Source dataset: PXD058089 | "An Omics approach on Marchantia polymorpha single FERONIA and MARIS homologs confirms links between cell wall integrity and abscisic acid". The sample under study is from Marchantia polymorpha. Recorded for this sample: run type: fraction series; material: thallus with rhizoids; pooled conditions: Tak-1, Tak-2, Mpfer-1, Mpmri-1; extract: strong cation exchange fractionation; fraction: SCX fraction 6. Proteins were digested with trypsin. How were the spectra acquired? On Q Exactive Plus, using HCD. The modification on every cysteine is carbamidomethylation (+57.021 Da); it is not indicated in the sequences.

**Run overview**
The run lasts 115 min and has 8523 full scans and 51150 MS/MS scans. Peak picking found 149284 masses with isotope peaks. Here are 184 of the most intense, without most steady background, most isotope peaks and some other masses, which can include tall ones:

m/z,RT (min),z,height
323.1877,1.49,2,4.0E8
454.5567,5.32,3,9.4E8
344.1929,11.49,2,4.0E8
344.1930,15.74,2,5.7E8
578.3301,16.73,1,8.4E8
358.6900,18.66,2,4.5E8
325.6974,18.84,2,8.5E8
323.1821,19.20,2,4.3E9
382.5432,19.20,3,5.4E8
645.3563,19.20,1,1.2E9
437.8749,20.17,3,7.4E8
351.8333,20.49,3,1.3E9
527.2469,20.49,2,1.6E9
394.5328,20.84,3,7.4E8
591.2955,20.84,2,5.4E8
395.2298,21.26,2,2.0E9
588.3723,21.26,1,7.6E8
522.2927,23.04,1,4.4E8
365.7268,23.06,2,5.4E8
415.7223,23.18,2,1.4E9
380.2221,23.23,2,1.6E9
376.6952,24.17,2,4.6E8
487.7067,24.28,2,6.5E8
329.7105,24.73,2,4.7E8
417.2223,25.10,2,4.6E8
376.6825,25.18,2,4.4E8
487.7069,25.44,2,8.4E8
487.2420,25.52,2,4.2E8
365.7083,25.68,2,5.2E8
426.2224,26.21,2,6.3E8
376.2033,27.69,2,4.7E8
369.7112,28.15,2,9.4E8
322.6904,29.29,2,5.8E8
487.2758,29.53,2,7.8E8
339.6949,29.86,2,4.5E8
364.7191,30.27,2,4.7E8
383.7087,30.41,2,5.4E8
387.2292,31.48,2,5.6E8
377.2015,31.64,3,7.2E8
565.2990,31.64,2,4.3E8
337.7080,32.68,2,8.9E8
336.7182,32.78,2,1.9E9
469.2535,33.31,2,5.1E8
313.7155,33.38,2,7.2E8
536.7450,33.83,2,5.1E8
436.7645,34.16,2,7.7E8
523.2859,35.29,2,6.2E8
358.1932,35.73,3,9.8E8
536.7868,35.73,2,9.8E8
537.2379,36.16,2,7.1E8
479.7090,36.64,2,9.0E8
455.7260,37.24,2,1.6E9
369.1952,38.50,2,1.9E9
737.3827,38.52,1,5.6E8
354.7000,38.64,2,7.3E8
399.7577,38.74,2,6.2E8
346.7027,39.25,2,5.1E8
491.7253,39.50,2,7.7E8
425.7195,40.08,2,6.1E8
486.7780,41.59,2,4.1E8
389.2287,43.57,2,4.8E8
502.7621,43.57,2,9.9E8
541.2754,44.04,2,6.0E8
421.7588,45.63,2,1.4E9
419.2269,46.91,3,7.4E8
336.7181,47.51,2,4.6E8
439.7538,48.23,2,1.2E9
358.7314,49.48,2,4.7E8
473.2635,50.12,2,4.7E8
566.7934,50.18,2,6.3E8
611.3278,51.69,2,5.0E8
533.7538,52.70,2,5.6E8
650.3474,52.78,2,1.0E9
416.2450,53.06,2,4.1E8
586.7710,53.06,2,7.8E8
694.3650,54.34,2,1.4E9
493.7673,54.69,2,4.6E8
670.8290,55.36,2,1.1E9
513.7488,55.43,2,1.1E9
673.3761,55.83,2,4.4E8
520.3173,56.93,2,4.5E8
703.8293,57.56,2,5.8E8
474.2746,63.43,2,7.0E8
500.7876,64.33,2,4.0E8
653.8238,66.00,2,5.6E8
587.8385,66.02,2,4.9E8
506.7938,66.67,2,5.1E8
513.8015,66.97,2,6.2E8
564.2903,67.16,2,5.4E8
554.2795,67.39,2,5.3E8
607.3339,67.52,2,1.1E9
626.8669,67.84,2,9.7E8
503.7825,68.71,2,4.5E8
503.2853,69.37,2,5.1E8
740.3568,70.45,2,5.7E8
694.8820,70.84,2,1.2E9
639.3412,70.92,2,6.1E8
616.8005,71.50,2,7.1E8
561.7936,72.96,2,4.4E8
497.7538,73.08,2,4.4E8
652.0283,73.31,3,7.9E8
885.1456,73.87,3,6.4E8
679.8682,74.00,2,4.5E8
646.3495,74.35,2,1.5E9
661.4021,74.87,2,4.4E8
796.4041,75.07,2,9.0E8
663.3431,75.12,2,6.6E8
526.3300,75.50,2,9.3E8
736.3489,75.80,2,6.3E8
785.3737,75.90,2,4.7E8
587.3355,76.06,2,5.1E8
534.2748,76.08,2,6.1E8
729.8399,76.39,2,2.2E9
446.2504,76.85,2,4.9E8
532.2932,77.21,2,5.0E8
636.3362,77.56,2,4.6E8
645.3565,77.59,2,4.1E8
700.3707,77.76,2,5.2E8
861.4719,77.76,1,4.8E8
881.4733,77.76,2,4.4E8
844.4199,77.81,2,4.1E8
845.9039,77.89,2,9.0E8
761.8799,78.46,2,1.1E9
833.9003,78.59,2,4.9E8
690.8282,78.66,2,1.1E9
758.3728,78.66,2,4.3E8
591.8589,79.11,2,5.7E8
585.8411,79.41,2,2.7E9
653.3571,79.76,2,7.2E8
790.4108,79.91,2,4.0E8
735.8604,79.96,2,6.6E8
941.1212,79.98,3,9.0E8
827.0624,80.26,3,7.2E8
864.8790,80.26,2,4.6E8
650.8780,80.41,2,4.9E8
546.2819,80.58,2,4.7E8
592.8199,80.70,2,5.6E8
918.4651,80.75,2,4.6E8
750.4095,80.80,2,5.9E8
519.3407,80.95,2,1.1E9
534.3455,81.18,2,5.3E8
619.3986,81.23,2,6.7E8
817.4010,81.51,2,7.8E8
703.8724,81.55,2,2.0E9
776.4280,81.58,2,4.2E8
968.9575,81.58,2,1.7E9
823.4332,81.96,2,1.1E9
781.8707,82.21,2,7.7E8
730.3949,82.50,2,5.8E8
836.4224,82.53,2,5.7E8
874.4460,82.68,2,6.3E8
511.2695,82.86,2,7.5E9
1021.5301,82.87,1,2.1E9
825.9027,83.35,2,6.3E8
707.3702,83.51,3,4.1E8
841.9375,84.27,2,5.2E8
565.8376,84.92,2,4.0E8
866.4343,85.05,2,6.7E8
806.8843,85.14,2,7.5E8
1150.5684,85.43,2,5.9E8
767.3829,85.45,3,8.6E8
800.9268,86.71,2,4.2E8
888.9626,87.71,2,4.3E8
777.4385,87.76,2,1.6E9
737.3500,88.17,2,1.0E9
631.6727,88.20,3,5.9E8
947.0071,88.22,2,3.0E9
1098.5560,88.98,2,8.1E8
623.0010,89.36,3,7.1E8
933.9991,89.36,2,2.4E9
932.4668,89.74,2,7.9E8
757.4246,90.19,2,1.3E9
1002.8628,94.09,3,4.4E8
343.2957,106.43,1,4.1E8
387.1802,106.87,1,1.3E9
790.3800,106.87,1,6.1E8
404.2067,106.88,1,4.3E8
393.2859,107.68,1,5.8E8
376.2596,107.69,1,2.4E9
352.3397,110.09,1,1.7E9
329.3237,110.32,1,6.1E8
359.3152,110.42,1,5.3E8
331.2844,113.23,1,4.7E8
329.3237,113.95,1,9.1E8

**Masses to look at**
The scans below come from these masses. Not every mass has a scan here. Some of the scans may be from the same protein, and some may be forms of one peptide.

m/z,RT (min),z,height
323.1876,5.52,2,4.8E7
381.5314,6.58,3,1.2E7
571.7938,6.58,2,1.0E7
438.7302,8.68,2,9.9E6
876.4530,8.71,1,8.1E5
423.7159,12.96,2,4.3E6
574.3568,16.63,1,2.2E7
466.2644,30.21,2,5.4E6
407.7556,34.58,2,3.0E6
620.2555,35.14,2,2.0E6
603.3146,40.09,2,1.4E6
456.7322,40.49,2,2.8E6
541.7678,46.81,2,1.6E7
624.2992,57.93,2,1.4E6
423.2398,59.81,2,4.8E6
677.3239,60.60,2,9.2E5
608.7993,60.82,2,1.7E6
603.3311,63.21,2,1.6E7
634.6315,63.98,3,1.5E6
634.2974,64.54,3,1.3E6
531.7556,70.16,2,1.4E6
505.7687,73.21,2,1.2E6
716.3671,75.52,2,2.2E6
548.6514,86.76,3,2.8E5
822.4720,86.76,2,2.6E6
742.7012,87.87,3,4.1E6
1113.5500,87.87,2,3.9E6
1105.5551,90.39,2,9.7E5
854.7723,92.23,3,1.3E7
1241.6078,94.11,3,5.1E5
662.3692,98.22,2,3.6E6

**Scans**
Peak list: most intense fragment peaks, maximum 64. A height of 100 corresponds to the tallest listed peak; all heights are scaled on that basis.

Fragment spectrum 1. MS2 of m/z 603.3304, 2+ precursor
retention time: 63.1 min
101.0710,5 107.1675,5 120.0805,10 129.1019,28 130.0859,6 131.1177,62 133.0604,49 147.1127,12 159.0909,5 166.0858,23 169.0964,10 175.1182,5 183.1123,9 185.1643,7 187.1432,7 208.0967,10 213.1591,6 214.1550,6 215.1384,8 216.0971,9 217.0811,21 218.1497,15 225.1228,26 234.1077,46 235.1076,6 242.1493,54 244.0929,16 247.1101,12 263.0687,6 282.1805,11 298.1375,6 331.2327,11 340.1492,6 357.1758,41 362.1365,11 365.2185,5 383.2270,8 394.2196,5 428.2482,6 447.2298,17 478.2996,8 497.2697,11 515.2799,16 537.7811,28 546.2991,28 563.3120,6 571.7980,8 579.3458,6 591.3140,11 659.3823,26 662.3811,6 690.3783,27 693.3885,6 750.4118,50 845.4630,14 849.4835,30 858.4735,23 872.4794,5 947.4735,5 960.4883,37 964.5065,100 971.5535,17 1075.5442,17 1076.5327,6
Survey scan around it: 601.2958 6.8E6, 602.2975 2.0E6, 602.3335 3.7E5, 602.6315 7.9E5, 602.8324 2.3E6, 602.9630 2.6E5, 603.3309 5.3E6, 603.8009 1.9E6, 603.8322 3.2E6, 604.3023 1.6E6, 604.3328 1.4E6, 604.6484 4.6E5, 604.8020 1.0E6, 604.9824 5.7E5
Possible peptides:
- LQDVGNTFLAK (prob. 99%)
Fragment matches: 101.0710 immonium Q, 120.0805 immonium F, 129.1019 y1-H2O, 130.0859 y1-NH3, 147.1127 y1, 214.1550 a2, 218.1497 y2, 225.1228 b2-NH3, 242.1493 b2, 331.2327 y3, 340.1492 b3-NH3, 357.1758 b3, 478.2996 y4, 537.7811 y10-H2O++, 579.3458 y5, 693.3885 y6, 750.4118 y7, 849.4835 y8, 947.4735 y9-NH3, 964.5065 y9, 1075.5442 y10-NH3

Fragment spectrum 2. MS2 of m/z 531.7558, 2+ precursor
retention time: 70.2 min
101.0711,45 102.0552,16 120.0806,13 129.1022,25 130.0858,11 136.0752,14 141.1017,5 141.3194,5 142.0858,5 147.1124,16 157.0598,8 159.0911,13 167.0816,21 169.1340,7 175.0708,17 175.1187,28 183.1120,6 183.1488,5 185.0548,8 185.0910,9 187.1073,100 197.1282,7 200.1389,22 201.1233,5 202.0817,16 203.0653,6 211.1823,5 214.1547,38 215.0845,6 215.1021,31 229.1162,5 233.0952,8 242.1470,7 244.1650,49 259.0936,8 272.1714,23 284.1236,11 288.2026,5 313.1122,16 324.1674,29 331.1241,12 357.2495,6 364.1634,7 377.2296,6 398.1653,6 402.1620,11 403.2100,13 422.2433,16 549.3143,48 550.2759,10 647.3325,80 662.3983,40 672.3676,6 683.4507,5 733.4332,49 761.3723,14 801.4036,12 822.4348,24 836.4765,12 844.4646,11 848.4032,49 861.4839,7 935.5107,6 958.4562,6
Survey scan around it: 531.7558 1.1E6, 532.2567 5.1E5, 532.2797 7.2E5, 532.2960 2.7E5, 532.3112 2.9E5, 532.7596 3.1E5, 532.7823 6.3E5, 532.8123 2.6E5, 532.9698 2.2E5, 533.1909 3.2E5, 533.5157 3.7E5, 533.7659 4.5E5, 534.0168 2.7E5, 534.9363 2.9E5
Possible peptides:
- DVSNPFMPR (prob. 99%)
Fragment matches: 120.0806 immonium F, 175.1187 y1, 187.1073 a2, 215.1021 b2, 272.1714 y2, 284.1236 b3-H2O, 324.1674 y5++, 398.1653 b4-H2O, 403.2100 y3, 550.2759 y4, 647.3325 y5, 761.3723 y6, 848.4032 y7
Probably co-isolated: DSQAIFNIR [z=2] - 203.0653 b2, 288.2026 y2, 331.1241 b3, 402.1620 b4, 549.3143 y4, 662.3983 y5, 733.4332 y6, 861.4839 y7

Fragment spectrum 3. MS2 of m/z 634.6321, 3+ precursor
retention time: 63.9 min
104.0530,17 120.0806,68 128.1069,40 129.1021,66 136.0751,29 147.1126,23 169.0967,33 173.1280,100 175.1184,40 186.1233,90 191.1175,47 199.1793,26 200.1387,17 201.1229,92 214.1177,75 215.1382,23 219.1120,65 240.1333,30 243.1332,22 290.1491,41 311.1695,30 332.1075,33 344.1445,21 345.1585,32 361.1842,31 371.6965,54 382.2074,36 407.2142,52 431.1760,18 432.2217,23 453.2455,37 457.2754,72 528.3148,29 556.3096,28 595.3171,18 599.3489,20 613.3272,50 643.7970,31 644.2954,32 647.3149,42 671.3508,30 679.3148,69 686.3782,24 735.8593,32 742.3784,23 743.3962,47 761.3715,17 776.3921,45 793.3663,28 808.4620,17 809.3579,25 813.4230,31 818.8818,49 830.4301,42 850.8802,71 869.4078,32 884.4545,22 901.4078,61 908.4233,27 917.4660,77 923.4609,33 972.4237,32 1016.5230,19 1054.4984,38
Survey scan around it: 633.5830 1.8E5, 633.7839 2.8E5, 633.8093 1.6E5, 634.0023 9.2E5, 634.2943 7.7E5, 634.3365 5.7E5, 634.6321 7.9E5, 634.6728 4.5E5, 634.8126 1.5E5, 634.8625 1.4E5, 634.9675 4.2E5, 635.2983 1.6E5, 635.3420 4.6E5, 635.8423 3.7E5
Possible peptides:
- VTDDLAADKYEQM[Oxidation]VMR as its M+1 isotope (prob. 75%)
- VTDDLAADKYEQMVM[Oxidation]R as its M+1 isotope (prob. 25%)
Fragment matches under the best match: 104.0530 immonium M, 136.0751 immonium Y, 173.1280 a2, 175.1184 y1, 201.1229 b2, 332.1075 int. TDD, 344.1445 int. DDL, 431.1760 b4, 643.7970 y10++, 644.2954 y10++ M+1, 647.3149 y11-CH4SO++, 679.3148 y11++, 735.8593 y12++, 761.3715 y13-CH4SO++, 793.3663 y13++, 809.3579 y6, 818.8818 y14-CH4SO++, 850.8802 y14++, 869.4078 y15-CH4SO++, 901.4078 y15++, 908.4233 y7-CH4SO, 972.4237 y7

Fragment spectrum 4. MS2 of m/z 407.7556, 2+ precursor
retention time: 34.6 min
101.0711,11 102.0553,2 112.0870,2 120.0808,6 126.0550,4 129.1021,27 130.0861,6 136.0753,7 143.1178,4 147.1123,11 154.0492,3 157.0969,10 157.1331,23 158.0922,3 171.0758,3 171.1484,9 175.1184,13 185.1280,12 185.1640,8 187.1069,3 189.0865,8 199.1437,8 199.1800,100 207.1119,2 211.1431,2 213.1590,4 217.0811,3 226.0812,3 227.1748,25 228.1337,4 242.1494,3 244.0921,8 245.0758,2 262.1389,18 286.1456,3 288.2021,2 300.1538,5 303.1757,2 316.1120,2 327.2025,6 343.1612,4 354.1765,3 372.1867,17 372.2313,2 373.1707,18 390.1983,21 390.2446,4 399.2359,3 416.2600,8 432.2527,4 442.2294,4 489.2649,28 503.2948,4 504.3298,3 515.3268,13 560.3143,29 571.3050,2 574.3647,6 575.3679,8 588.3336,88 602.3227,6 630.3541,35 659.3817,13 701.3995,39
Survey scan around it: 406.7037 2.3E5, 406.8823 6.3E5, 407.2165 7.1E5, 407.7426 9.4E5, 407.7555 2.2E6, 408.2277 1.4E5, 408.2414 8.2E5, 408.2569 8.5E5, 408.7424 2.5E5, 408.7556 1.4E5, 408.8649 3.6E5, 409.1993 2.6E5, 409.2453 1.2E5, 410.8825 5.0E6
Possible peptides:
- LIVVQDK (prob. 90%)
Fragment matches: 101.0711 immonium Q, 129.1021 y1-H2O, 130.0861 y1-NH3, 147.1123 y1, 171.1484 int. VV-CO, 185.1640 int. IV-CO, 199.1437 int. VV, 199.1800 a2, 213.1590 int. IV, 227.1748 b2, 228.1337 int. VQ, 244.0921 int. QD, 262.1389 y2, 327.2025 int. VVQ, 343.1612 int. VQD, 372.1867 y3-H2O, 373.1707 y3-NH3, 390.1983 y3, 442.2294 int. VVQD, 489.2649 y4, 571.3050 y5-NH3, 588.3336 y5
Probably co-isolated: IADVIQR [z=2] - 175.1184 y1, 185.1280 b2, 300.1538 b3, 303.1757 y2, 416.2600 y3, 515.3268 y4, 630.3541 y5

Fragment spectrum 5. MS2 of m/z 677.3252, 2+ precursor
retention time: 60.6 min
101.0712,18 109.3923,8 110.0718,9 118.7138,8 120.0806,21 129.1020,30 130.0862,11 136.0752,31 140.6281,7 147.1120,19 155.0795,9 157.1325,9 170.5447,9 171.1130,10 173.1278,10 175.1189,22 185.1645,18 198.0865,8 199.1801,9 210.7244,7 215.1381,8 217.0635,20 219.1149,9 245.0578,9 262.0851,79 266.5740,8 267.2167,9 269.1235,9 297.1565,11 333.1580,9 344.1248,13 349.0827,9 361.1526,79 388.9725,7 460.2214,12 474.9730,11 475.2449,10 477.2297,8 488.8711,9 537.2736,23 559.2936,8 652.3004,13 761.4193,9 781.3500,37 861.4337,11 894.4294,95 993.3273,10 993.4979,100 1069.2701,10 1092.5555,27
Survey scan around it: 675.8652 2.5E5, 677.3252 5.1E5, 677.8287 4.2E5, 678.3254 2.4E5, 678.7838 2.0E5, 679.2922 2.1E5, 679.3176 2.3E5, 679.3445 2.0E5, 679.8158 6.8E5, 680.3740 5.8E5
Possible peptides:
- M[Oxidation]NVVIEDQFSR (prob. 99%)
Fragment matches: 101.0712 immonium Q, 120.0806 immonium F, 175.1189 y1, 198.0865 b2-CH4SO, 245.0578 b2-NH3, 262.0851 b2, 297.1565 b3-CH4SO, 333.1580 a3, 344.1248 b3-NH3, 361.1526 b3, 460.2214 b4, 537.2736 y4, 652.3004 y5, 781.3500 y6, 894.4294 y7, 993.4979 y8, 1092.5555 y9

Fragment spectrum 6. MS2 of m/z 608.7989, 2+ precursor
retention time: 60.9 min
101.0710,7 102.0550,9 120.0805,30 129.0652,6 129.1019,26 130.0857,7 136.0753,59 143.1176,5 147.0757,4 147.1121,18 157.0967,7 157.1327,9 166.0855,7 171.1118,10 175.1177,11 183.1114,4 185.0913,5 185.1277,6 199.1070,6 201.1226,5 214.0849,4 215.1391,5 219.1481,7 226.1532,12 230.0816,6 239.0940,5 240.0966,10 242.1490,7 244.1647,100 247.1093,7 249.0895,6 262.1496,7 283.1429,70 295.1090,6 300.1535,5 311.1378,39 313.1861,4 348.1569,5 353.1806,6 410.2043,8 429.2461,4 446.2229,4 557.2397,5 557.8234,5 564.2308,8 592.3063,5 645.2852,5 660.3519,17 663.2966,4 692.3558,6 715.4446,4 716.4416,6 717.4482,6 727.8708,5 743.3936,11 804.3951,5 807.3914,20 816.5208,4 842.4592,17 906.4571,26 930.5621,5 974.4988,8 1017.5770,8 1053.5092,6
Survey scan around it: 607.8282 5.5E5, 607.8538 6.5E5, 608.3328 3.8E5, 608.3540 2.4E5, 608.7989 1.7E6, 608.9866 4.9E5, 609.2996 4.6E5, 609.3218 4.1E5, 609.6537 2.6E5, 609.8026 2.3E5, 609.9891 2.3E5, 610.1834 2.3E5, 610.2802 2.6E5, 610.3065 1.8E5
Possible peptides:
- YFVM[Oxidation]TLSDPK (prob. 99%)
Fragment matches: 120.0805 immonium F, 129.1019 y1-H2O, 130.0857 y1-NH3, 136.0753 immonium Y, 147.1121 y1, 183.1114 int. LS-H2O, 201.1226 int. LS, 215.1391 int. TL, 226.1532 y2-H2O, 244.1647 y2, 247.1093 int. VM[Oxidation], 249.0895 int. M[Oxidation]T, 283.1429 a2, 311.1378 b2, 348.1569 int. VM[Oxidation]T, 410.2043 b3, 446.2229 y4, 557.2397 b4, 660.3519 y6, 743.3936 y7-CH4SO, 807.3914 y7, 842.4592 y8-CH4SO, 906.4571 y8

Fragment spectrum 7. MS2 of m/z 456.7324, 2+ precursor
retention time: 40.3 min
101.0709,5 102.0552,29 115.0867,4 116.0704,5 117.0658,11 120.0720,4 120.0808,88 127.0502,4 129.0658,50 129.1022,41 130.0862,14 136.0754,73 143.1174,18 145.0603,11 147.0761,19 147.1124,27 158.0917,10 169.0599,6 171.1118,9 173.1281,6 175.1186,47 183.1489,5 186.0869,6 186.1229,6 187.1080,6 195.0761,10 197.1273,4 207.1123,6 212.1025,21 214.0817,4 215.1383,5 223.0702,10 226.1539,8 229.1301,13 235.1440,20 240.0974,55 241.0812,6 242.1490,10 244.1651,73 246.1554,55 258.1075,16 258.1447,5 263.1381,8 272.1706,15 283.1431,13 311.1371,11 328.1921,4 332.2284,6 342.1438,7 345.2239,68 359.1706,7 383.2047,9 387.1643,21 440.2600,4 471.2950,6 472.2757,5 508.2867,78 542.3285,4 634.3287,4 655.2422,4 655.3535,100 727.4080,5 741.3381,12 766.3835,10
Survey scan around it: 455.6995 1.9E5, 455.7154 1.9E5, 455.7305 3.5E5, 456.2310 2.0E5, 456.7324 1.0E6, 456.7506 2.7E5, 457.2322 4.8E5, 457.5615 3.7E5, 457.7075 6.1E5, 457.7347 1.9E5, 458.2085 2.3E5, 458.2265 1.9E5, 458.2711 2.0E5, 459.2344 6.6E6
Possible peptides:
- EQFYVAR (prob. 99%)
Fragment matches: 101.0709 immonium Q, 102.0552 a1, 120.0808 immonium F, 136.0754 immonium Y, 143.1174 int. VA-CO, 158.0917 y1-NH3, 171.1118 int. VA, 175.1186 y1, 229.1301 y2-NH3, 235.1440 int. YV-CO, 240.0974 b2-H2O, 241.0812 b2-NH3, 246.1554 y2, 258.1075 b2, 263.1381 int. YV, 283.1431 int. FY-CO, 311.1371 int. FY, 345.2239 y3, 387.1643 b3-H2O, 508.2867 y4, 655.3535 y5, 766.3835 y6-NH3

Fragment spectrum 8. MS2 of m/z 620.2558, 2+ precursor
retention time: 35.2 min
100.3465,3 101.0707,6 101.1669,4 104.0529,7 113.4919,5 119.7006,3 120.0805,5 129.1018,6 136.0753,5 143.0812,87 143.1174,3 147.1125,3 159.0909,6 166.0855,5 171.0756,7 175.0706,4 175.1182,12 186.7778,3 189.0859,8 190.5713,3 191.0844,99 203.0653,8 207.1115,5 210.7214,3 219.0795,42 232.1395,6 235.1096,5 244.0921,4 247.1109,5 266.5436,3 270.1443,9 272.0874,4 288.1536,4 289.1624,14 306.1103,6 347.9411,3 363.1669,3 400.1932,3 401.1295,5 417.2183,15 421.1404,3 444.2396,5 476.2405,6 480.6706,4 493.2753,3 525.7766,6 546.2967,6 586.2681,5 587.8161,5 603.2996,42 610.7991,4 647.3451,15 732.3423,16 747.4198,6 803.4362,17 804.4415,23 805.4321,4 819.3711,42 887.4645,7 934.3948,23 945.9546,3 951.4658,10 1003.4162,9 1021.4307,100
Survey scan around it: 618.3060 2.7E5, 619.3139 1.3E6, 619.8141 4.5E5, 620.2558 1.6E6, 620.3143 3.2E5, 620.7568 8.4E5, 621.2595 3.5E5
Possible peptides:
- SMSDSEWQNR (prob. 99%)
Fragment matches: 101.0707 immonium Q, 104.0529 immonium M, 159.0909 immonium W, 175.0706 int. SD-CO, 175.1182 y1, 191.0844 a2, 203.0653 int. SD, 219.0795 b2, 289.1624 y2, 306.1103 b3, 400.1932 y3-NH3, 417.2183 y3, 421.1404 b4, 586.2681 y4-NH3, 603.2996 y4, 732.3423 y5, 819.3711 y6, 934.3948 y7, 1003.4162 y8-H2O, 1021.4307 y8
Probably co-isolated: STVM[Oxidation]GVTSQVGR [z=2] - 189.0859 b2, 232.1395 y2, 288.1536 b3, 546.2967 y5, 647.3451 y6, 803.4362 y8

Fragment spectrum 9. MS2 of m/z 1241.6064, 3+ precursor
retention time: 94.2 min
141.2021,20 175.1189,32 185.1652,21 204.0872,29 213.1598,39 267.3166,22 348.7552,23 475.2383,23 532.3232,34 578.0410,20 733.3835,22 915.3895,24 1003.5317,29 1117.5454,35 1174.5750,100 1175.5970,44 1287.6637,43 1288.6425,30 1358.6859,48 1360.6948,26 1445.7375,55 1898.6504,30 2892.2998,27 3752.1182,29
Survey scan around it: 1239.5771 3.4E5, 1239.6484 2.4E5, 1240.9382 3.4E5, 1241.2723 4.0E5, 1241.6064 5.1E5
Possible peptides:
- VIVSEN[Deamidated]GDKVDTGMSGIDDSALASAIGNGEDLGPFIR as its M+2 isotope (prob. 75%)
- VIVSENGDKVDTGMSGIDDSALASAIGNGEDLGPFIR as its M+3 isotope (prob. 15%)
Fragment matches under the best match: 175.1189 y1, 185.1652 a2, 213.1598 b2, 532.3232 y4, 1003.5317 y9, 1117.5454 y10, 1174.5750 y11, 1287.6637 y12, 1358.6859 y13, 1445.7375 y14

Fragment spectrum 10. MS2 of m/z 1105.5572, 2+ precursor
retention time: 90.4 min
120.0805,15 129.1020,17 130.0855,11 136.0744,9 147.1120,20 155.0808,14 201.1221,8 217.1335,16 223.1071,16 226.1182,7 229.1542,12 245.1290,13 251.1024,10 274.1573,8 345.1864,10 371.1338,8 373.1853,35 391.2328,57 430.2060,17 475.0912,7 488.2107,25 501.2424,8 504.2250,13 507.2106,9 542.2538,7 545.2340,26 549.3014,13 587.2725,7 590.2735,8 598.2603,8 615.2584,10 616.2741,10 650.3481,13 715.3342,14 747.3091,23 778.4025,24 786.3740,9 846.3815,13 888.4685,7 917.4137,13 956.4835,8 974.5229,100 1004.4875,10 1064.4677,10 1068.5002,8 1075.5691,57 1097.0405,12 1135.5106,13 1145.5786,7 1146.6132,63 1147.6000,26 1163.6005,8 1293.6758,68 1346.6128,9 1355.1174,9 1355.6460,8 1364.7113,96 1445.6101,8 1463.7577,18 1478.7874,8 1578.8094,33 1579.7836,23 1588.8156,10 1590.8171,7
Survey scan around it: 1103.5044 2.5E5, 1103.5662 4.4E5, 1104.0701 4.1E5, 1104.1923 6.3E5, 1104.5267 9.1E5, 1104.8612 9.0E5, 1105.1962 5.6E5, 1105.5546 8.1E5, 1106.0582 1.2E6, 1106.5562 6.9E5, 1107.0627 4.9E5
Possible peptides:
- MAGPFQDVAFATPVGATSAPFK (prob. 90%)
Fragment matches: 120.0805 immonium F, 129.1020 y1-H2O, 130.0855 y1-NH3, 147.1120 y1, 155.0808 int. GP, 217.1335 int. PF-CO, 226.1182 int. AGP, 245.1290 int. PF, 373.1853 int. PFQ, 391.2328 y3, 430.2060 int. GPFQ, 488.2107 int. PFQD, 504.2250 b5, 549.3014 y5, 615.2584 b6-NH3, 650.3481 y6, 747.3091 b7, 778.4025 y8, 846.3815 b8, 917.4137 b9, 974.5229 y10, 1064.4677 b10, 1075.5691 y11, 1097.0405 precursor-NH3++, 1135.5106 b11, 1146.6132 y12, 1293.6758 y13, 1364.7113 y14, 1578.8094 y16

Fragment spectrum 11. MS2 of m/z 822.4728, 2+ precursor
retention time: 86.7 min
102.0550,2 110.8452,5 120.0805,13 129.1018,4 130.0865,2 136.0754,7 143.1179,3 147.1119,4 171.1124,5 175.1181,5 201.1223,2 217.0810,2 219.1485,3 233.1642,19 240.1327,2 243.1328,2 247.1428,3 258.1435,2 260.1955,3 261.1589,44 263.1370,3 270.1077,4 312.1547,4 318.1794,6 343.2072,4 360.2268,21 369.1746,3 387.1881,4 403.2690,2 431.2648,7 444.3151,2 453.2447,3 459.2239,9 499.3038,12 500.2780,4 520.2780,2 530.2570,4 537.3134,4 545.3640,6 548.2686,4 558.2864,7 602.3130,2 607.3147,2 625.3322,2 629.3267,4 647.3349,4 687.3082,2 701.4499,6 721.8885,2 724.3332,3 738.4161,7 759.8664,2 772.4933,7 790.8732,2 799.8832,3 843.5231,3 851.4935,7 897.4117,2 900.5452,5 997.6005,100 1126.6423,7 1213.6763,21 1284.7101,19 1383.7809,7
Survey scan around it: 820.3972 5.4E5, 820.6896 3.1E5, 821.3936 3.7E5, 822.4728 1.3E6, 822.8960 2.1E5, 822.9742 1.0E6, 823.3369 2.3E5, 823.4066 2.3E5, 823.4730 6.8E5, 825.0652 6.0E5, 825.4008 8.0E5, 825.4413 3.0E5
Possible peptides:
- LFVASEPGAAGVTALLK (prob. 99%)
Fragment matches: 102.0550 immonium E, 120.0805 immonium F, 129.1018 y1-H2O, 130.0865 y1-NH3, 143.1179 int. VA-CO, 147.1119 y1, 171.1124 int. VA, 201.1223 int. VT, 217.0810 int. SE, 219.1485 int. FV-CO, 233.1642 a2, 240.1327 int. VAS-H2O, 247.1428 int. FV, 258.1435 int. VAS, 260.1955 y2, 261.1589 b2, 318.1794 int. FVA, 360.2268 b3, 387.1881 int. VASE, 403.2690 a4, 431.2648 b4, 444.3151 y4, 453.2447 int. PGAAGV, 499.3038 y11++, 545.3640 y5, 629.3267 b6-H2O, 647.3349 b6, 701.4499 y7, 772.4933 y8, 843.5231 y9, 900.5452 y10, 997.6005 y11, 1126.6423 y12, 1213.6763 y13, 1284.7101 y14, 1383.7809 y15

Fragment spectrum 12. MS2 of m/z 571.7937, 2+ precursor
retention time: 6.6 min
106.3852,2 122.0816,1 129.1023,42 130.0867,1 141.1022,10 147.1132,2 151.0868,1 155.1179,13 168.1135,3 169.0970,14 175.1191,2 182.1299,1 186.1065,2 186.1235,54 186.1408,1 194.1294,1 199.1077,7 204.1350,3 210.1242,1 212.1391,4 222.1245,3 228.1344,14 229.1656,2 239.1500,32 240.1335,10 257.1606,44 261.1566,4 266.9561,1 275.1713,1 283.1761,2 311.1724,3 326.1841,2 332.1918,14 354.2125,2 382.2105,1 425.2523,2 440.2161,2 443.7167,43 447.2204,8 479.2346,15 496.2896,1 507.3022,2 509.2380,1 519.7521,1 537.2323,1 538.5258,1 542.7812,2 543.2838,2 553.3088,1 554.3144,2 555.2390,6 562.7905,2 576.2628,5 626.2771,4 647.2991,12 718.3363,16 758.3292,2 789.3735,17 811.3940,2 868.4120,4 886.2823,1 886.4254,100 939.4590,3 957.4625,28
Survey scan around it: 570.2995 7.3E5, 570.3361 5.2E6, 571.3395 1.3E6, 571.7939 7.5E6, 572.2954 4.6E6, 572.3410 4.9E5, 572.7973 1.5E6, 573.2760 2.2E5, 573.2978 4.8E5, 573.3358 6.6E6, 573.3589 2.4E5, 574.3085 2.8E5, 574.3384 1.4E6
Possible peptides:
- GKAPAAAEDAGGK (prob. 99%)
Fragment matches: 129.1023 y1-H2O, 130.0867 y1-NH3, 147.1132 y1, 168.1135 b2-H2O, 169.0970 b2-NH3, 186.1235 b2, 204.1350 y2, 229.1656 a3, 239.1500 b3-H2O, 240.1335 b3-NH3, 257.1606 b3, 261.1566 y3, 311.1724 int. APAA, 332.1918 y4, 354.2125 b4, 425.2523 b5, 440.2161 int. PAAAE, 443.7167 y10++, 447.2204 y5, 479.2346 y11++, 496.2896 b6, 543.2838 y12++, 555.2390 int. PAAAED, 562.7905 precursor-H2O++, 576.2628 y6, 647.2991 y7, 718.3363 y8, 789.3735 y9, 811.3940 b9, 868.4120 y10-H2O, 886.4254 y10, 939.4590 b11, 957.4625 y11

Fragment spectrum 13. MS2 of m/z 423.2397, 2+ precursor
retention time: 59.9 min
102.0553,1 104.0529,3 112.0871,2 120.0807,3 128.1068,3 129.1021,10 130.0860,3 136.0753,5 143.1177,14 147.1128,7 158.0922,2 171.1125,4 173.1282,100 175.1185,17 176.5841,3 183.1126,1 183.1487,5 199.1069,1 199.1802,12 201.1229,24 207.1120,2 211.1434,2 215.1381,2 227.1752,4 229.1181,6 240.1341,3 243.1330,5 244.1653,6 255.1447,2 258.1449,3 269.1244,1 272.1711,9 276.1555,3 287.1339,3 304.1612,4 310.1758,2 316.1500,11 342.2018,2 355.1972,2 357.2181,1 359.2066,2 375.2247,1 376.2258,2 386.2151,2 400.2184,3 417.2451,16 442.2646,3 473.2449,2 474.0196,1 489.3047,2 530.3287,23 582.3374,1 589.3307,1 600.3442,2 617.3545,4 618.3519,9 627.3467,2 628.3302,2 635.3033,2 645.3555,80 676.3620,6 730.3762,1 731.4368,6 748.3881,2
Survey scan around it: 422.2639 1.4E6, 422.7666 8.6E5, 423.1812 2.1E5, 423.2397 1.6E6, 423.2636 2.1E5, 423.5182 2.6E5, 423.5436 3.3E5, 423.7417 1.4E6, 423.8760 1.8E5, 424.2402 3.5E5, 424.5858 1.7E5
Possible peptides:
- SLDILER (prob. 85%)
Fragment matches: 102.0553 immonium E, 112.0871 immonium R-NH3, 158.0922 y1-NH3, 173.1282 a2, 175.1185 y1, 183.1126 b2-H2O, 199.1802 int. IL-CO, 201.1229 b2, 215.1381 int. LE-CO, 227.1752 int. IL, 229.1181 int. LD, 243.1330 int. LE, 287.1339 y2-NH3, 304.1612 y2, 316.1500 b3, 342.2018 int. LDI, 400.2184 y3-NH3, 417.2451 y3, 530.3287 y4, 627.3467 y5-H2O, 628.3302 y5-NH3, 645.3555 y5

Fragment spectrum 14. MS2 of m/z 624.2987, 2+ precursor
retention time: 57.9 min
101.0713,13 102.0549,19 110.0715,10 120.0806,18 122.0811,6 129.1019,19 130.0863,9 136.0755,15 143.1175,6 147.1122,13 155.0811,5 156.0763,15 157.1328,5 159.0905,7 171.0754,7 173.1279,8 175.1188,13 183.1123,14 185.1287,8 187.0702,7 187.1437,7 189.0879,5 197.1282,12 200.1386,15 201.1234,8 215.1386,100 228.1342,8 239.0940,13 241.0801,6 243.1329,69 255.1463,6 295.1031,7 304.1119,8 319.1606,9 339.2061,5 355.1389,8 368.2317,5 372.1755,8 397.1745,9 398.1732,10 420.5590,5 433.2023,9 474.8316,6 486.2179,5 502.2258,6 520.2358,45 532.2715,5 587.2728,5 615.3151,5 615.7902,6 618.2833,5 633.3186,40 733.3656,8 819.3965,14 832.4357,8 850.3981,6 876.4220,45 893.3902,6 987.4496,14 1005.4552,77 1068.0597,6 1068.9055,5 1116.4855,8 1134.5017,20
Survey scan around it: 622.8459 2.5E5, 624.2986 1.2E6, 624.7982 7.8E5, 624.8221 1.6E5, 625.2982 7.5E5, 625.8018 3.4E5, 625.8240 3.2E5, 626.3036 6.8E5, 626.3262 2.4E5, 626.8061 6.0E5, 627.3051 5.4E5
Possible peptides:
- LEEGWLSNGDK (prob. 99%)
Fragment matches: 102.0549 immonium E, 129.1019 y1-H2O, 130.0863 y1-NH3, 147.1122 y1, 159.0905 immonium W, 173.1279 int. LS-CO, 183.1123 int. LS-H2O, 187.0702 int. EG, 201.1234 int. LS, 215.1386 a2, 243.1329 b2, 319.1606 y3, 372.1755 b3, 433.2023 y4, 502.2258 y5-H2O, 520.2358 y5, 633.3186 y6, 819.3965 y7, 876.4220 y8, 987.4496 y9-H2O, 1005.4552 y9, 1116.4855 y10-H2O, 1134.5017 y10

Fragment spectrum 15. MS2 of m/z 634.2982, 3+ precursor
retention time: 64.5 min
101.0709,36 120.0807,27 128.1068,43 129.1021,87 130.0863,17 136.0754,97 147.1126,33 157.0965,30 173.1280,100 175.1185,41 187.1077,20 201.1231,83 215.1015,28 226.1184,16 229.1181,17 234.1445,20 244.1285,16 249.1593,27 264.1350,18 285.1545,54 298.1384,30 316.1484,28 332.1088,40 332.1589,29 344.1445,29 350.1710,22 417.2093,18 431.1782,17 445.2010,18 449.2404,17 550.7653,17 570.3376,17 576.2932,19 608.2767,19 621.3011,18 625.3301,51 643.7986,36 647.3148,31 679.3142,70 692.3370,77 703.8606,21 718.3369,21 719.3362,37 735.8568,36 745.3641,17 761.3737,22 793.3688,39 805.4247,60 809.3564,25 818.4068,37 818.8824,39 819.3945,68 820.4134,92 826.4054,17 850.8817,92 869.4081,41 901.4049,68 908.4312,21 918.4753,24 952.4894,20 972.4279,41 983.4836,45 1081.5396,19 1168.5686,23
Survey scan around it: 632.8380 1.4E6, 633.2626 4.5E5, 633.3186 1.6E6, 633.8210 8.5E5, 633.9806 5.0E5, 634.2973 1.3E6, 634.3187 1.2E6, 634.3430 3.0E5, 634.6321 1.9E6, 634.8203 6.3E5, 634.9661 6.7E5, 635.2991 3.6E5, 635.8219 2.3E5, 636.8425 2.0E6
Possible peptides:
- VTDDLAADKYEQM[Oxidation]VMR (prob. 75%)
- VTDDLAADKYEQMVM[Oxidation]R (prob. 25%)
Fragment matches under the best match: 101.0709 immonium Q, 136.0754 immonium Y, 173.1280 a2, 175.1185 y1, 201.1231 b2, 298.1384 b3-H2O, 316.1484 b3, 332.1088 int. TDD, 344.1445 int. DDL, 431.1782 b4, 550.7653 y8++, 608.2767 y9++, 643.7986 y10++, 647.3148 y11-CH4SO++, 679.3142 y11++, 703.8606 y12-CH4SO++, 735.8568 y12++, 745.3641 y6-CH4SO, 761.3737 y13-CH4SO++, 793.3688 y13++, 809.3564 y6, 818.8824 y14-CH4SO++, 850.8817 y14++, 869.4081 y15-CH4SO++, 901.4049 y15++, 908.4312 y7-CH4SO, 972.4279 y7

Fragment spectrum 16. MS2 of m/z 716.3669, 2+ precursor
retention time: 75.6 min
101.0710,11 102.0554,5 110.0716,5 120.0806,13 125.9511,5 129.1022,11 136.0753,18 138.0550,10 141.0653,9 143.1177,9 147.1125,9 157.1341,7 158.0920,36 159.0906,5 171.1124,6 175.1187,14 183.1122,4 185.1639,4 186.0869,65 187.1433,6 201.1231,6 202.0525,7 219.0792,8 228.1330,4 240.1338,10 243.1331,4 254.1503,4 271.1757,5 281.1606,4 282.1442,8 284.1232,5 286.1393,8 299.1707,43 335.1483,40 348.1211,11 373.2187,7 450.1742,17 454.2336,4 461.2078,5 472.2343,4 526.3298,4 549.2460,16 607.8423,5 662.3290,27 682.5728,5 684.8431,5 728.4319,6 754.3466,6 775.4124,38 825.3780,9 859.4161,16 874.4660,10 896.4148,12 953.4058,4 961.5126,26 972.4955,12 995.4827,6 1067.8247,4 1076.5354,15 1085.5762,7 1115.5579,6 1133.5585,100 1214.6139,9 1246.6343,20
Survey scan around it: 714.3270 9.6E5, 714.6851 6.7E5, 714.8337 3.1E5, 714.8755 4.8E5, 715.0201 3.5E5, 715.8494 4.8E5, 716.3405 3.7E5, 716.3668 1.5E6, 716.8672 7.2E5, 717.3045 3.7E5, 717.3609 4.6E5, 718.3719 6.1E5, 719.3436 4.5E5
Possible peptides:
- NAIGDSVILVDCR (prob. 99%)
Fragment matches: 143.1177 int. IG-CO, 158.0920 a2, 171.1124 int. IG, 175.1187 y1, 186.0869 b2, 271.1757 a3, 281.1606 b3-H2O, 282.1442 b3-NH3, 286.1393 int. IGD, 299.1707 b3, 335.1483 y2, 450.1742 y3, 549.2460 y4, 662.3290 y5, 775.4124 y6, 961.5126 y8, 1076.5354 y9, 1115.5579 y10-H2O, 1133.5585 y10, 1246.6343 y11
Probably co-isolated: AM[Oxidation]ELIDELEPTR [z=2] - 219.0792 b2, 348.1211 b3, 373.2187 y3, 461.2078 b4, 859.4161 y7, 972.4955 y8, 1085.5762 y9

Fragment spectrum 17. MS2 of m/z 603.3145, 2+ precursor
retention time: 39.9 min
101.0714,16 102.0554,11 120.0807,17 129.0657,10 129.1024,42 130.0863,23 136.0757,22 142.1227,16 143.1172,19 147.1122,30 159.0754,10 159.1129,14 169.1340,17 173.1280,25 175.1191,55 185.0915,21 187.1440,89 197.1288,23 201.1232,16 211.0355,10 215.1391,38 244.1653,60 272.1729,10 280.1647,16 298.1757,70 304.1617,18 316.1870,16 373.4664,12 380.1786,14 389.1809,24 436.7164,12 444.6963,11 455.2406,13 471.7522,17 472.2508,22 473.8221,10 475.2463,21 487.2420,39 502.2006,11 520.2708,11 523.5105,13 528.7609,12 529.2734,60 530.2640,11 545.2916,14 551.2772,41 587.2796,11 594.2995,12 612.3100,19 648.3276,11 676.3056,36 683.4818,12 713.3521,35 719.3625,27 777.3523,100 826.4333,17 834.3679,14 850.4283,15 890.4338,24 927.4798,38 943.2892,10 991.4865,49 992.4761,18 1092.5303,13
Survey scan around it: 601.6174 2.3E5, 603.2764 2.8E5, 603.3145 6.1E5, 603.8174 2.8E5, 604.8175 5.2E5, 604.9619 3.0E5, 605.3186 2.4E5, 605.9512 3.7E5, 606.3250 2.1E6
Possible peptides:
- LTTLTM[Oxidation]GPAER (prob. 99%)
Fragment matches: 102.0554 immonium E, 175.1191 y1, 187.1440 a2, 197.1288 b2-H2O, 215.1391 b2, 298.1757 b3-H2O, 304.1617 y2, 316.1870 b3, 380.1786 y7-H2O++, 389.1809 y7++, 436.7164 y8-H2O++, 472.2508 y4, 487.2420 y9-H2O++, 529.2734 y5, 594.2995 precursor-H2O++, 612.3100 y6-CH4SO, 676.3056 y6, 713.3521 y7-CH4SO, 777.3523 y7, 890.4338 y8, 991.4865 y9, 1092.5303 y10

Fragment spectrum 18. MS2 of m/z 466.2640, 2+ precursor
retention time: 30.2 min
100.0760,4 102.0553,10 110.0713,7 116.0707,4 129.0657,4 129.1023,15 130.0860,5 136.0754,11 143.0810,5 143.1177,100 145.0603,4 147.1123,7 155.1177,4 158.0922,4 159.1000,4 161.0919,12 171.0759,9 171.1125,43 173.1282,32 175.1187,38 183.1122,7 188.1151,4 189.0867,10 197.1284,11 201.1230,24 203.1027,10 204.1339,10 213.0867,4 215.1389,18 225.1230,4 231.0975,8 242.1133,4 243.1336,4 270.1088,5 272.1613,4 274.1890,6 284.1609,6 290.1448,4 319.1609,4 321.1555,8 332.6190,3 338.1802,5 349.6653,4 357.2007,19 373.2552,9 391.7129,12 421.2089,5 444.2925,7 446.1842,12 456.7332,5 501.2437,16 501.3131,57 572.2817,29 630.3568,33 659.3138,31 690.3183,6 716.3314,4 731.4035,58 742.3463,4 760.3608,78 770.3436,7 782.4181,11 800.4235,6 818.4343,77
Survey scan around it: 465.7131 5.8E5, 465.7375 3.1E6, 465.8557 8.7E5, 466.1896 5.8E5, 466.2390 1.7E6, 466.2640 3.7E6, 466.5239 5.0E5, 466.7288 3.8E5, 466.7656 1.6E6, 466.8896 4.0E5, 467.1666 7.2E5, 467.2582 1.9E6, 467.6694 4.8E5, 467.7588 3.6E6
Possible peptides:
- ISTEGAVVR (prob. 99%)
Fragment matches: 102.0553 immonium E, 158.0922 y1-NH3, 173.1282 a2, 175.1187 y1, 183.1122 b2-H2O, 201.1230 b2, 274.1890 y2, 284.1609 b3-H2O, 357.2007 y7-H2O++, 373.2552 y3, 444.2925 y4, 501.3131 y5, 630.3568 y6, 731.4035 y7, 800.4235 y8-H2O, 818.4343 y8
Probably co-isolated: AVTSAYYR [z=2] - 171.1125 b2, 272.1613 b3, 338.1802 y2, 501.2437 y3, 572.2817 y4, 659.3138 y5, 760.3608 y6

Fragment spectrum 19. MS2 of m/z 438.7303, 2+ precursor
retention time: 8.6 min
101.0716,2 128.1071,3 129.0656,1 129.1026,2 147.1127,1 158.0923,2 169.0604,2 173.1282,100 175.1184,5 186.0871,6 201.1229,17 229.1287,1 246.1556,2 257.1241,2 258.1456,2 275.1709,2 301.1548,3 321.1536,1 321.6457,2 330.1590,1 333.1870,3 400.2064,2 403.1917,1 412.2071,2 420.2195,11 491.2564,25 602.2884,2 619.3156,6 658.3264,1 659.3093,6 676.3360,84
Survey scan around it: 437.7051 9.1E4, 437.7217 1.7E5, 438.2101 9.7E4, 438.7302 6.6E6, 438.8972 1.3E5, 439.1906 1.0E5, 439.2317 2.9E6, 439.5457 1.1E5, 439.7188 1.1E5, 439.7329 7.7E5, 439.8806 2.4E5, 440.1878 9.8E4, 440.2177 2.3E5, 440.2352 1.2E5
Possible peptides:
- SIGQASSAR (prob. 99%)
Fragment matches: 101.0716 immonium Q, 158.0923 y1-NH3, 173.1282 a2, 175.1184 y1, 186.0871 int. GQ, 201.1229 b2, 229.1287 y2-NH3, 246.1556 y2, 257.1241 int. GQA, 258.1456 b3, 301.1548 y6-H2O++, 330.1590 y7-NH3++, 333.1870 y3, 403.1917 y4-NH3, 420.2195 y4, 491.2564 y5, 602.2884 y6-NH3, 619.3156 y6, 658.3264 y7-H2O, 659.3093 y7-NH3, 676.3360 y7

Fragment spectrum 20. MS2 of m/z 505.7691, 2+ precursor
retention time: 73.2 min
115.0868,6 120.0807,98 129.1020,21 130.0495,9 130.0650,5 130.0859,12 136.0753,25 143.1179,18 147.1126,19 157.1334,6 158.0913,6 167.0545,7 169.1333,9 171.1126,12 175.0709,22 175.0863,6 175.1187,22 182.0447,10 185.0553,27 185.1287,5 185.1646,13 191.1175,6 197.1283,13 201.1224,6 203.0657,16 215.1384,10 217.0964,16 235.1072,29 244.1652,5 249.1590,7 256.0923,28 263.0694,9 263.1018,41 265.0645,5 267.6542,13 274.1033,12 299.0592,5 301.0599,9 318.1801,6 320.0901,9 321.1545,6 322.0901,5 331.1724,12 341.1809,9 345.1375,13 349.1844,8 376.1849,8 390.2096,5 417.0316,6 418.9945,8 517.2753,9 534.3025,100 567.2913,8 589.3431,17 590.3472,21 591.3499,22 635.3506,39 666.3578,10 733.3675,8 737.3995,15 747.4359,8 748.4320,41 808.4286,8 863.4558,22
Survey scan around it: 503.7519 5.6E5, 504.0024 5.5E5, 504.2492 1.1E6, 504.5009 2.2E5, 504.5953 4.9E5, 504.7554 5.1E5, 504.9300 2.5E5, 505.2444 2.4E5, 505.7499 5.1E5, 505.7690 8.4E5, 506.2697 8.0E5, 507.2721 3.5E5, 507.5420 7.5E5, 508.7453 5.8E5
Possible peptides:
- FDLTPVYR (prob. 99%)
Fragment matches: 120.0807 immonium F, 136.0753 immonium Y, 158.0913 y1-NH3, 169.1333 int. PV-CO, 175.1187 y1, 197.1283 int. PV, 215.1384 int. LT, 235.1072 a2, 263.1018 b2, 267.6542 y4++, 318.1801 y5++, 321.1545 y2-NH3, 376.1849 b3, 517.2753 y4-NH3, 534.3025 y4, 635.3506 y5, 748.4320 y6, 863.4558 y7

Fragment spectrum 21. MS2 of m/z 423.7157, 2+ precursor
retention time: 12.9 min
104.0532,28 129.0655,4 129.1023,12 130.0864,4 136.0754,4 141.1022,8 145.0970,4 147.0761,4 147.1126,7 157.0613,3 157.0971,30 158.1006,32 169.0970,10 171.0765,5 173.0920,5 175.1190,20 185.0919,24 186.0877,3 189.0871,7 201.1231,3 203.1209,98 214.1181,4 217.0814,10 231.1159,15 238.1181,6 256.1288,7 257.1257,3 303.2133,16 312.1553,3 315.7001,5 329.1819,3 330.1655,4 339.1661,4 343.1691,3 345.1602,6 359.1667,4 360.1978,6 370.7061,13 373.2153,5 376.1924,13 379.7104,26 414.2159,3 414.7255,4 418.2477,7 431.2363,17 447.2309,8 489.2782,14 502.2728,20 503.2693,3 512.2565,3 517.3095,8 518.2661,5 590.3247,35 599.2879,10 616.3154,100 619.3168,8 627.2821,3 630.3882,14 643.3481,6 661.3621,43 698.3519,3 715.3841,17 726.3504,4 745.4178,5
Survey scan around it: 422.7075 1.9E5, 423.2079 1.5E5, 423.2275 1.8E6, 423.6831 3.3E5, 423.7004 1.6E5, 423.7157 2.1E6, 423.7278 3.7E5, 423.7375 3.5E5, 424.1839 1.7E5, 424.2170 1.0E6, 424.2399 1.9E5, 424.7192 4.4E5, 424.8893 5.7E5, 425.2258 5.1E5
Possible peptides:
- MVNAANAR (prob. 99%)
Fragment matches: 104.0532 immonium M, 175.1190 y1, 186.0877 int. NA, 203.1209 a2, 214.1181 int. VN, 231.1159 b2, 257.1257 int. NAA, 343.1691 y3-NH3, 345.1602 b3, 360.1978 y3, 431.2363 y4, 502.2728 y5, 599.2879 y6-NH3, 616.3154 y6, 698.3519 y7-NH3, 715.3841 y7
Probably co-isolated: TDLVDKR [z=2] - 217.0814 b2, 303.2133 y2, 330.1655 b3, 517.3095 y4, 630.3882 y5, 745.4178 y6

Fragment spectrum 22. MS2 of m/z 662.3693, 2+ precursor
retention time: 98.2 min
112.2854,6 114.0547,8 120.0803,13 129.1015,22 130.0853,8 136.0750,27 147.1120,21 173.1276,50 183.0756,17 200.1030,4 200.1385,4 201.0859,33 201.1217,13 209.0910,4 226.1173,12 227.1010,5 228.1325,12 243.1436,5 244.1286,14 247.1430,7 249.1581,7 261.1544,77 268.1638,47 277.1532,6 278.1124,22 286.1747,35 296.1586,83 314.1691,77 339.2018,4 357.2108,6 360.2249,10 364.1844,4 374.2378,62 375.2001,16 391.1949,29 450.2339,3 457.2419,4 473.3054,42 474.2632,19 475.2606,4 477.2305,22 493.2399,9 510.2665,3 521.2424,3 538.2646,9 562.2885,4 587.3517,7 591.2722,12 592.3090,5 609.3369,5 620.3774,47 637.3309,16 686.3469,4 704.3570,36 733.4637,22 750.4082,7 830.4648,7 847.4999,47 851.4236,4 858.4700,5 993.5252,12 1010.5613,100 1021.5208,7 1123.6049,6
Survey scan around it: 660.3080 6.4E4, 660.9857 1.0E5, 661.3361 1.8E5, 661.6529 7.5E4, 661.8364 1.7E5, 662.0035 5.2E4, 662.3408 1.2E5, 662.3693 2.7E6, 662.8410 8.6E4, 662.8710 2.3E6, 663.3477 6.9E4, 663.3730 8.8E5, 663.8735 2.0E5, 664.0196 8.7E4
Possible peptides:
- [Acetyl]-ASIYNLFVINK (prob. 99%)
Fragment matches: 114.0547 b1, 120.0803 immonium F, 129.1015 y1-H2O, 130.0853 y1-NH3, 136.0750 immonium Y, 147.1120 y1, 173.1276 int. SI-CO, 183.0756 b2-H2O, 200.1385 int. NL-CO, 201.0859 b2, 201.1217 int. SI, 228.1325 int. NL, 243.1436 y2-H2O, 244.1286 y2-NH3, 247.1430 int. FV, 249.1581 int. IY-CO, 261.1544 y2, 277.1532 int. IY, 278.1124 int. YN, 286.1747 a3, 296.1586 b3-H2O, 314.1691 b3, 357.2108 y3-NH3, 360.2249 int. LFV, 364.1844 int. SIY, 374.2378 y3, 375.2001 int. NLF, 391.1949 int. IYN, 473.3054 y4, 477.2305 b4, 538.2646 int. YNLF, 591.2722 b5, 620.3774 y5, 686.3469 b6-H2O, 704.3570 b6, 733.4637 y6, 830.4648 y7-NH3, 847.4999 y7, 851.4236 b7, 1010.5613 y8

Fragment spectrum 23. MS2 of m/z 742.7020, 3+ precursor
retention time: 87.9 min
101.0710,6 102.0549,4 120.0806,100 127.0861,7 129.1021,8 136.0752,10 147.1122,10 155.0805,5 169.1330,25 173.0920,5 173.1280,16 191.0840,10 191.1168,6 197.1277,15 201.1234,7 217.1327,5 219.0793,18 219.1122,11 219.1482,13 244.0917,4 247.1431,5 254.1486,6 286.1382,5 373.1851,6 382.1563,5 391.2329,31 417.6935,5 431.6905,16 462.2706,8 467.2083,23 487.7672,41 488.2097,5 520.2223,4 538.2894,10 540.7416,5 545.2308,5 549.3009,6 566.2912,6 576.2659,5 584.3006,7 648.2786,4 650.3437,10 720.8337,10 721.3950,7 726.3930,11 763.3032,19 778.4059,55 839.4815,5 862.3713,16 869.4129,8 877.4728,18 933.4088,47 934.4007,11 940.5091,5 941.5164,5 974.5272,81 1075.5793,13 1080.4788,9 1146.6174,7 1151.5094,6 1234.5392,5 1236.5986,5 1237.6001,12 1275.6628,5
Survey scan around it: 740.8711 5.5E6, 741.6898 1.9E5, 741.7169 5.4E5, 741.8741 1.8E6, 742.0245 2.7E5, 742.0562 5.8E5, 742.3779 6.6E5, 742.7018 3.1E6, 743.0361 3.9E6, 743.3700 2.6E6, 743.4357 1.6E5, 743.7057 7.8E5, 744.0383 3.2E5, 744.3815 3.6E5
Against scan 10, the neutral mass is about 15.98 Da heavier. Shared peaks include scan 10's y1, y3, y5, y6, y8, y10, y11 and y12. Shifted by that mass: that scan's b5 to 520.2223, b7 to 763.3032, b8 to 862.3713, b9 to 933.4088, b11 to 1151.5094.
Possible peptides:
- M[Oxidation]AGPFQDVAFATPVGATSAPFK (prob. 99%)
Fragment matches: 101.0710 immonium Q, 120.0806 immonium F, 129.1021 y1-H2O, 147.1122 y1, 155.0805 b2-CH4SO, 169.1330 int. PV-CO, 173.0920 int. AT, 191.0840 a2, 191.1168 int. AF-CO, 197.1277 int. PV, 219.0793 b2, 219.1122 int. AF, 244.0917 int. QD, 254.1486 int. PVG, 286.1382 int. DVA, 373.1851 int. PFQ, 391.2329 y3, 462.2706 y4, 487.7672 y10++, 488.2097 int. PFQD, 520.2223 b5, 538.2894 y11++, 549.3009 y5, 648.2786 b6, 650.3437 y6, 721.3950 y7, 763.3032 b7, 778.4059 y8, 862.3713 b8, 869.4129 b9-CH4SO, 877.4728 y9, 933.4088 b9, 974.5272 y10, 1075.5793 y11, 1080.4788 b10, 1146.6174 y12, 1151.5094 b11, 1234.5392 b12-H2O, 1275.6628 y13-H2O

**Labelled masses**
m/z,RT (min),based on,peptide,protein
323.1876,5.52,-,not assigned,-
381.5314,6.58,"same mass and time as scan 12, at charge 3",GKAPAAAEDAGGK,Peptidyl-prolyl cis-trans isomerase (A0A176WEJ2)
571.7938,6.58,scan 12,GKAPAAAEDAGGK,Peptidyl-prolyl cis-trans isomerase (A0A176WEJ2)
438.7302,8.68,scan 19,SIGQASSAR,Exocyst complex component (A0AAF6AMN4)
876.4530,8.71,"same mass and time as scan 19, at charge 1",SIGQASSAR,Exocyst complex component (A0AAF6AMN4)
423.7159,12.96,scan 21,MVNAANAR,Plastocyanin-like domain-containing protein (A0A2R6W1J5)
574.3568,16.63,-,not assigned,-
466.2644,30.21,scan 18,ISTEGAVVR,Plastocyanin-like domain-containing protein (A0A2R6W1J5)
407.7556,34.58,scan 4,LIVVQDK,Plastocyanin-like domain-containing protein (A0A2R6W1J5)
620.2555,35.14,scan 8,SMSDSEWQNR,Peptide-methionine (R)-S-oxide reductase (A0AAF6BWN7)
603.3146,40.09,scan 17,LTTLTM[Oxidation]GPAER,Plastocyanin-like domain-containing protein (A0A2R6W1J5)
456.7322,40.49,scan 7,EQFYVAR,Peptide-methionine (R)-S-oxide reductase (A0AAF6BWN7)
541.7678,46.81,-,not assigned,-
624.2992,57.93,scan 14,LEEGWLSNGDK,Peptidyl-prolyl cis-trans isomerase (A0A176WEJ2)
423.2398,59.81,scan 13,SLDILER,Exocyst complex component (A0AAF6AMN4)
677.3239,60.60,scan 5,M[Oxidation]NVVIEDQFSR,Exocyst complex component (A0AAF6AMN4)
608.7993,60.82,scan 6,YFVM[Oxidation]TLSDPK,Plastocyanin-like domain-containing protein (A0A2R6W1J5)
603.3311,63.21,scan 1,LQDVGNTFLAK,Exocyst complex component (A0AAF6AMN4)
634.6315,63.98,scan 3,VTDDLAADKYEQM[Oxidation]VMR as its M+1 isotope (site uncertain),Exocyst complex component (A0AAF6AMN4)
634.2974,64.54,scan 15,VTDDLAADKYEQM[Oxidation]VMR (site uncertain),Exocyst complex component (A0AAF6AMN4)
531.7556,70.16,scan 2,DVSNPFMPR,Peptide-methionine (R)-S-oxide reductase (A0AAF6BWN7)
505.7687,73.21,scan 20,FDLTPVYR,Exocyst complex component (A0AAF6AMN4)
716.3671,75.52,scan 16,NAIGDSVILVDCR,Rhodanese domain-containing protein (A0AAF6B5E6)
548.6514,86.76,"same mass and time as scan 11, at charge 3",LFVASEPGAAGVTALLK,Trafficking protein particle complex subunit (A0A176W8W5)
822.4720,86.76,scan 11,LFVASEPGAAGVTALLK,Trafficking protein particle complex subunit (A0A176W8W5)
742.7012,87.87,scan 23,M[Oxidation]AGPFQDVAFATPVGATSAPFK,Peptidyl-prolyl cis-trans isomerase (A0A176WEJ2)
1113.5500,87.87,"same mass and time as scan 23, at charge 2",M[Oxidation]AGPFQDVAFATPVGATSAPFK,Peptidyl-prolyl cis-trans isomerase (A0A176WEJ2)
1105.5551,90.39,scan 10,MAGPFQDVAFATPVGATSAPFK,Peptidyl-prolyl cis-trans isomerase (A0A176WEJ2)
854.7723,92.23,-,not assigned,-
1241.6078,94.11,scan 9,VIVSEN[Deamidated]GDKVDTGMSGIDDSALASAIGNGEDLGPFIR as its M+2 isotope (uncertain),Exocyst complex component (A0AAF6AMN4)
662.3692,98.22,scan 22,[Acetyl]-ASIYNLFVINK,Trafficking protein particle complex subunit (A0A176W8W5)

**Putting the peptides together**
- Scans 1, 3, 5, 9, 13, 15, 19 and 20: 7 peptides of Exocyst complex component (Mp_1g07700, A0AAF6AMN4). These scans cover residues 10-46, 111-121, 170-176, 228-236, 278-285, 368-378 and 432-447 of its 795 residues.
- Scans 2, 7 and 8: 3 peptides of Peptide-methionine (R)-S-oxide reductase (Mp_7g06140, A0AAF6BWN7). These scans cover residues 29-38, 42-48 and 107-115 of its 156 residues.
- Scans 4, 6, 17, 18 and 21: 5 peptides of Plastocyanin-like domain-containing protein (MARPO_0186s0019, A0A2R6W1J5). These scans cover residues 242-248, 301-318, 337-347 and 417-425 of its 594 residues.
- Scans 10, 12, 14 and 23: 3 peptides of Peptidyl-prolyl cis-trans isomerase (AXG93_1502s1110, A0A176WEJ2). These scans cover residues 16-28, 66-76 and 109-130 of its 145 residues.
- Scans 11 and 22: 2 peptides of Trafficking protein particle complex subunit (AXG93_684s1210, A0A176W8W5). These scans cover residues 75-85 and 153-169 of its 214 residues.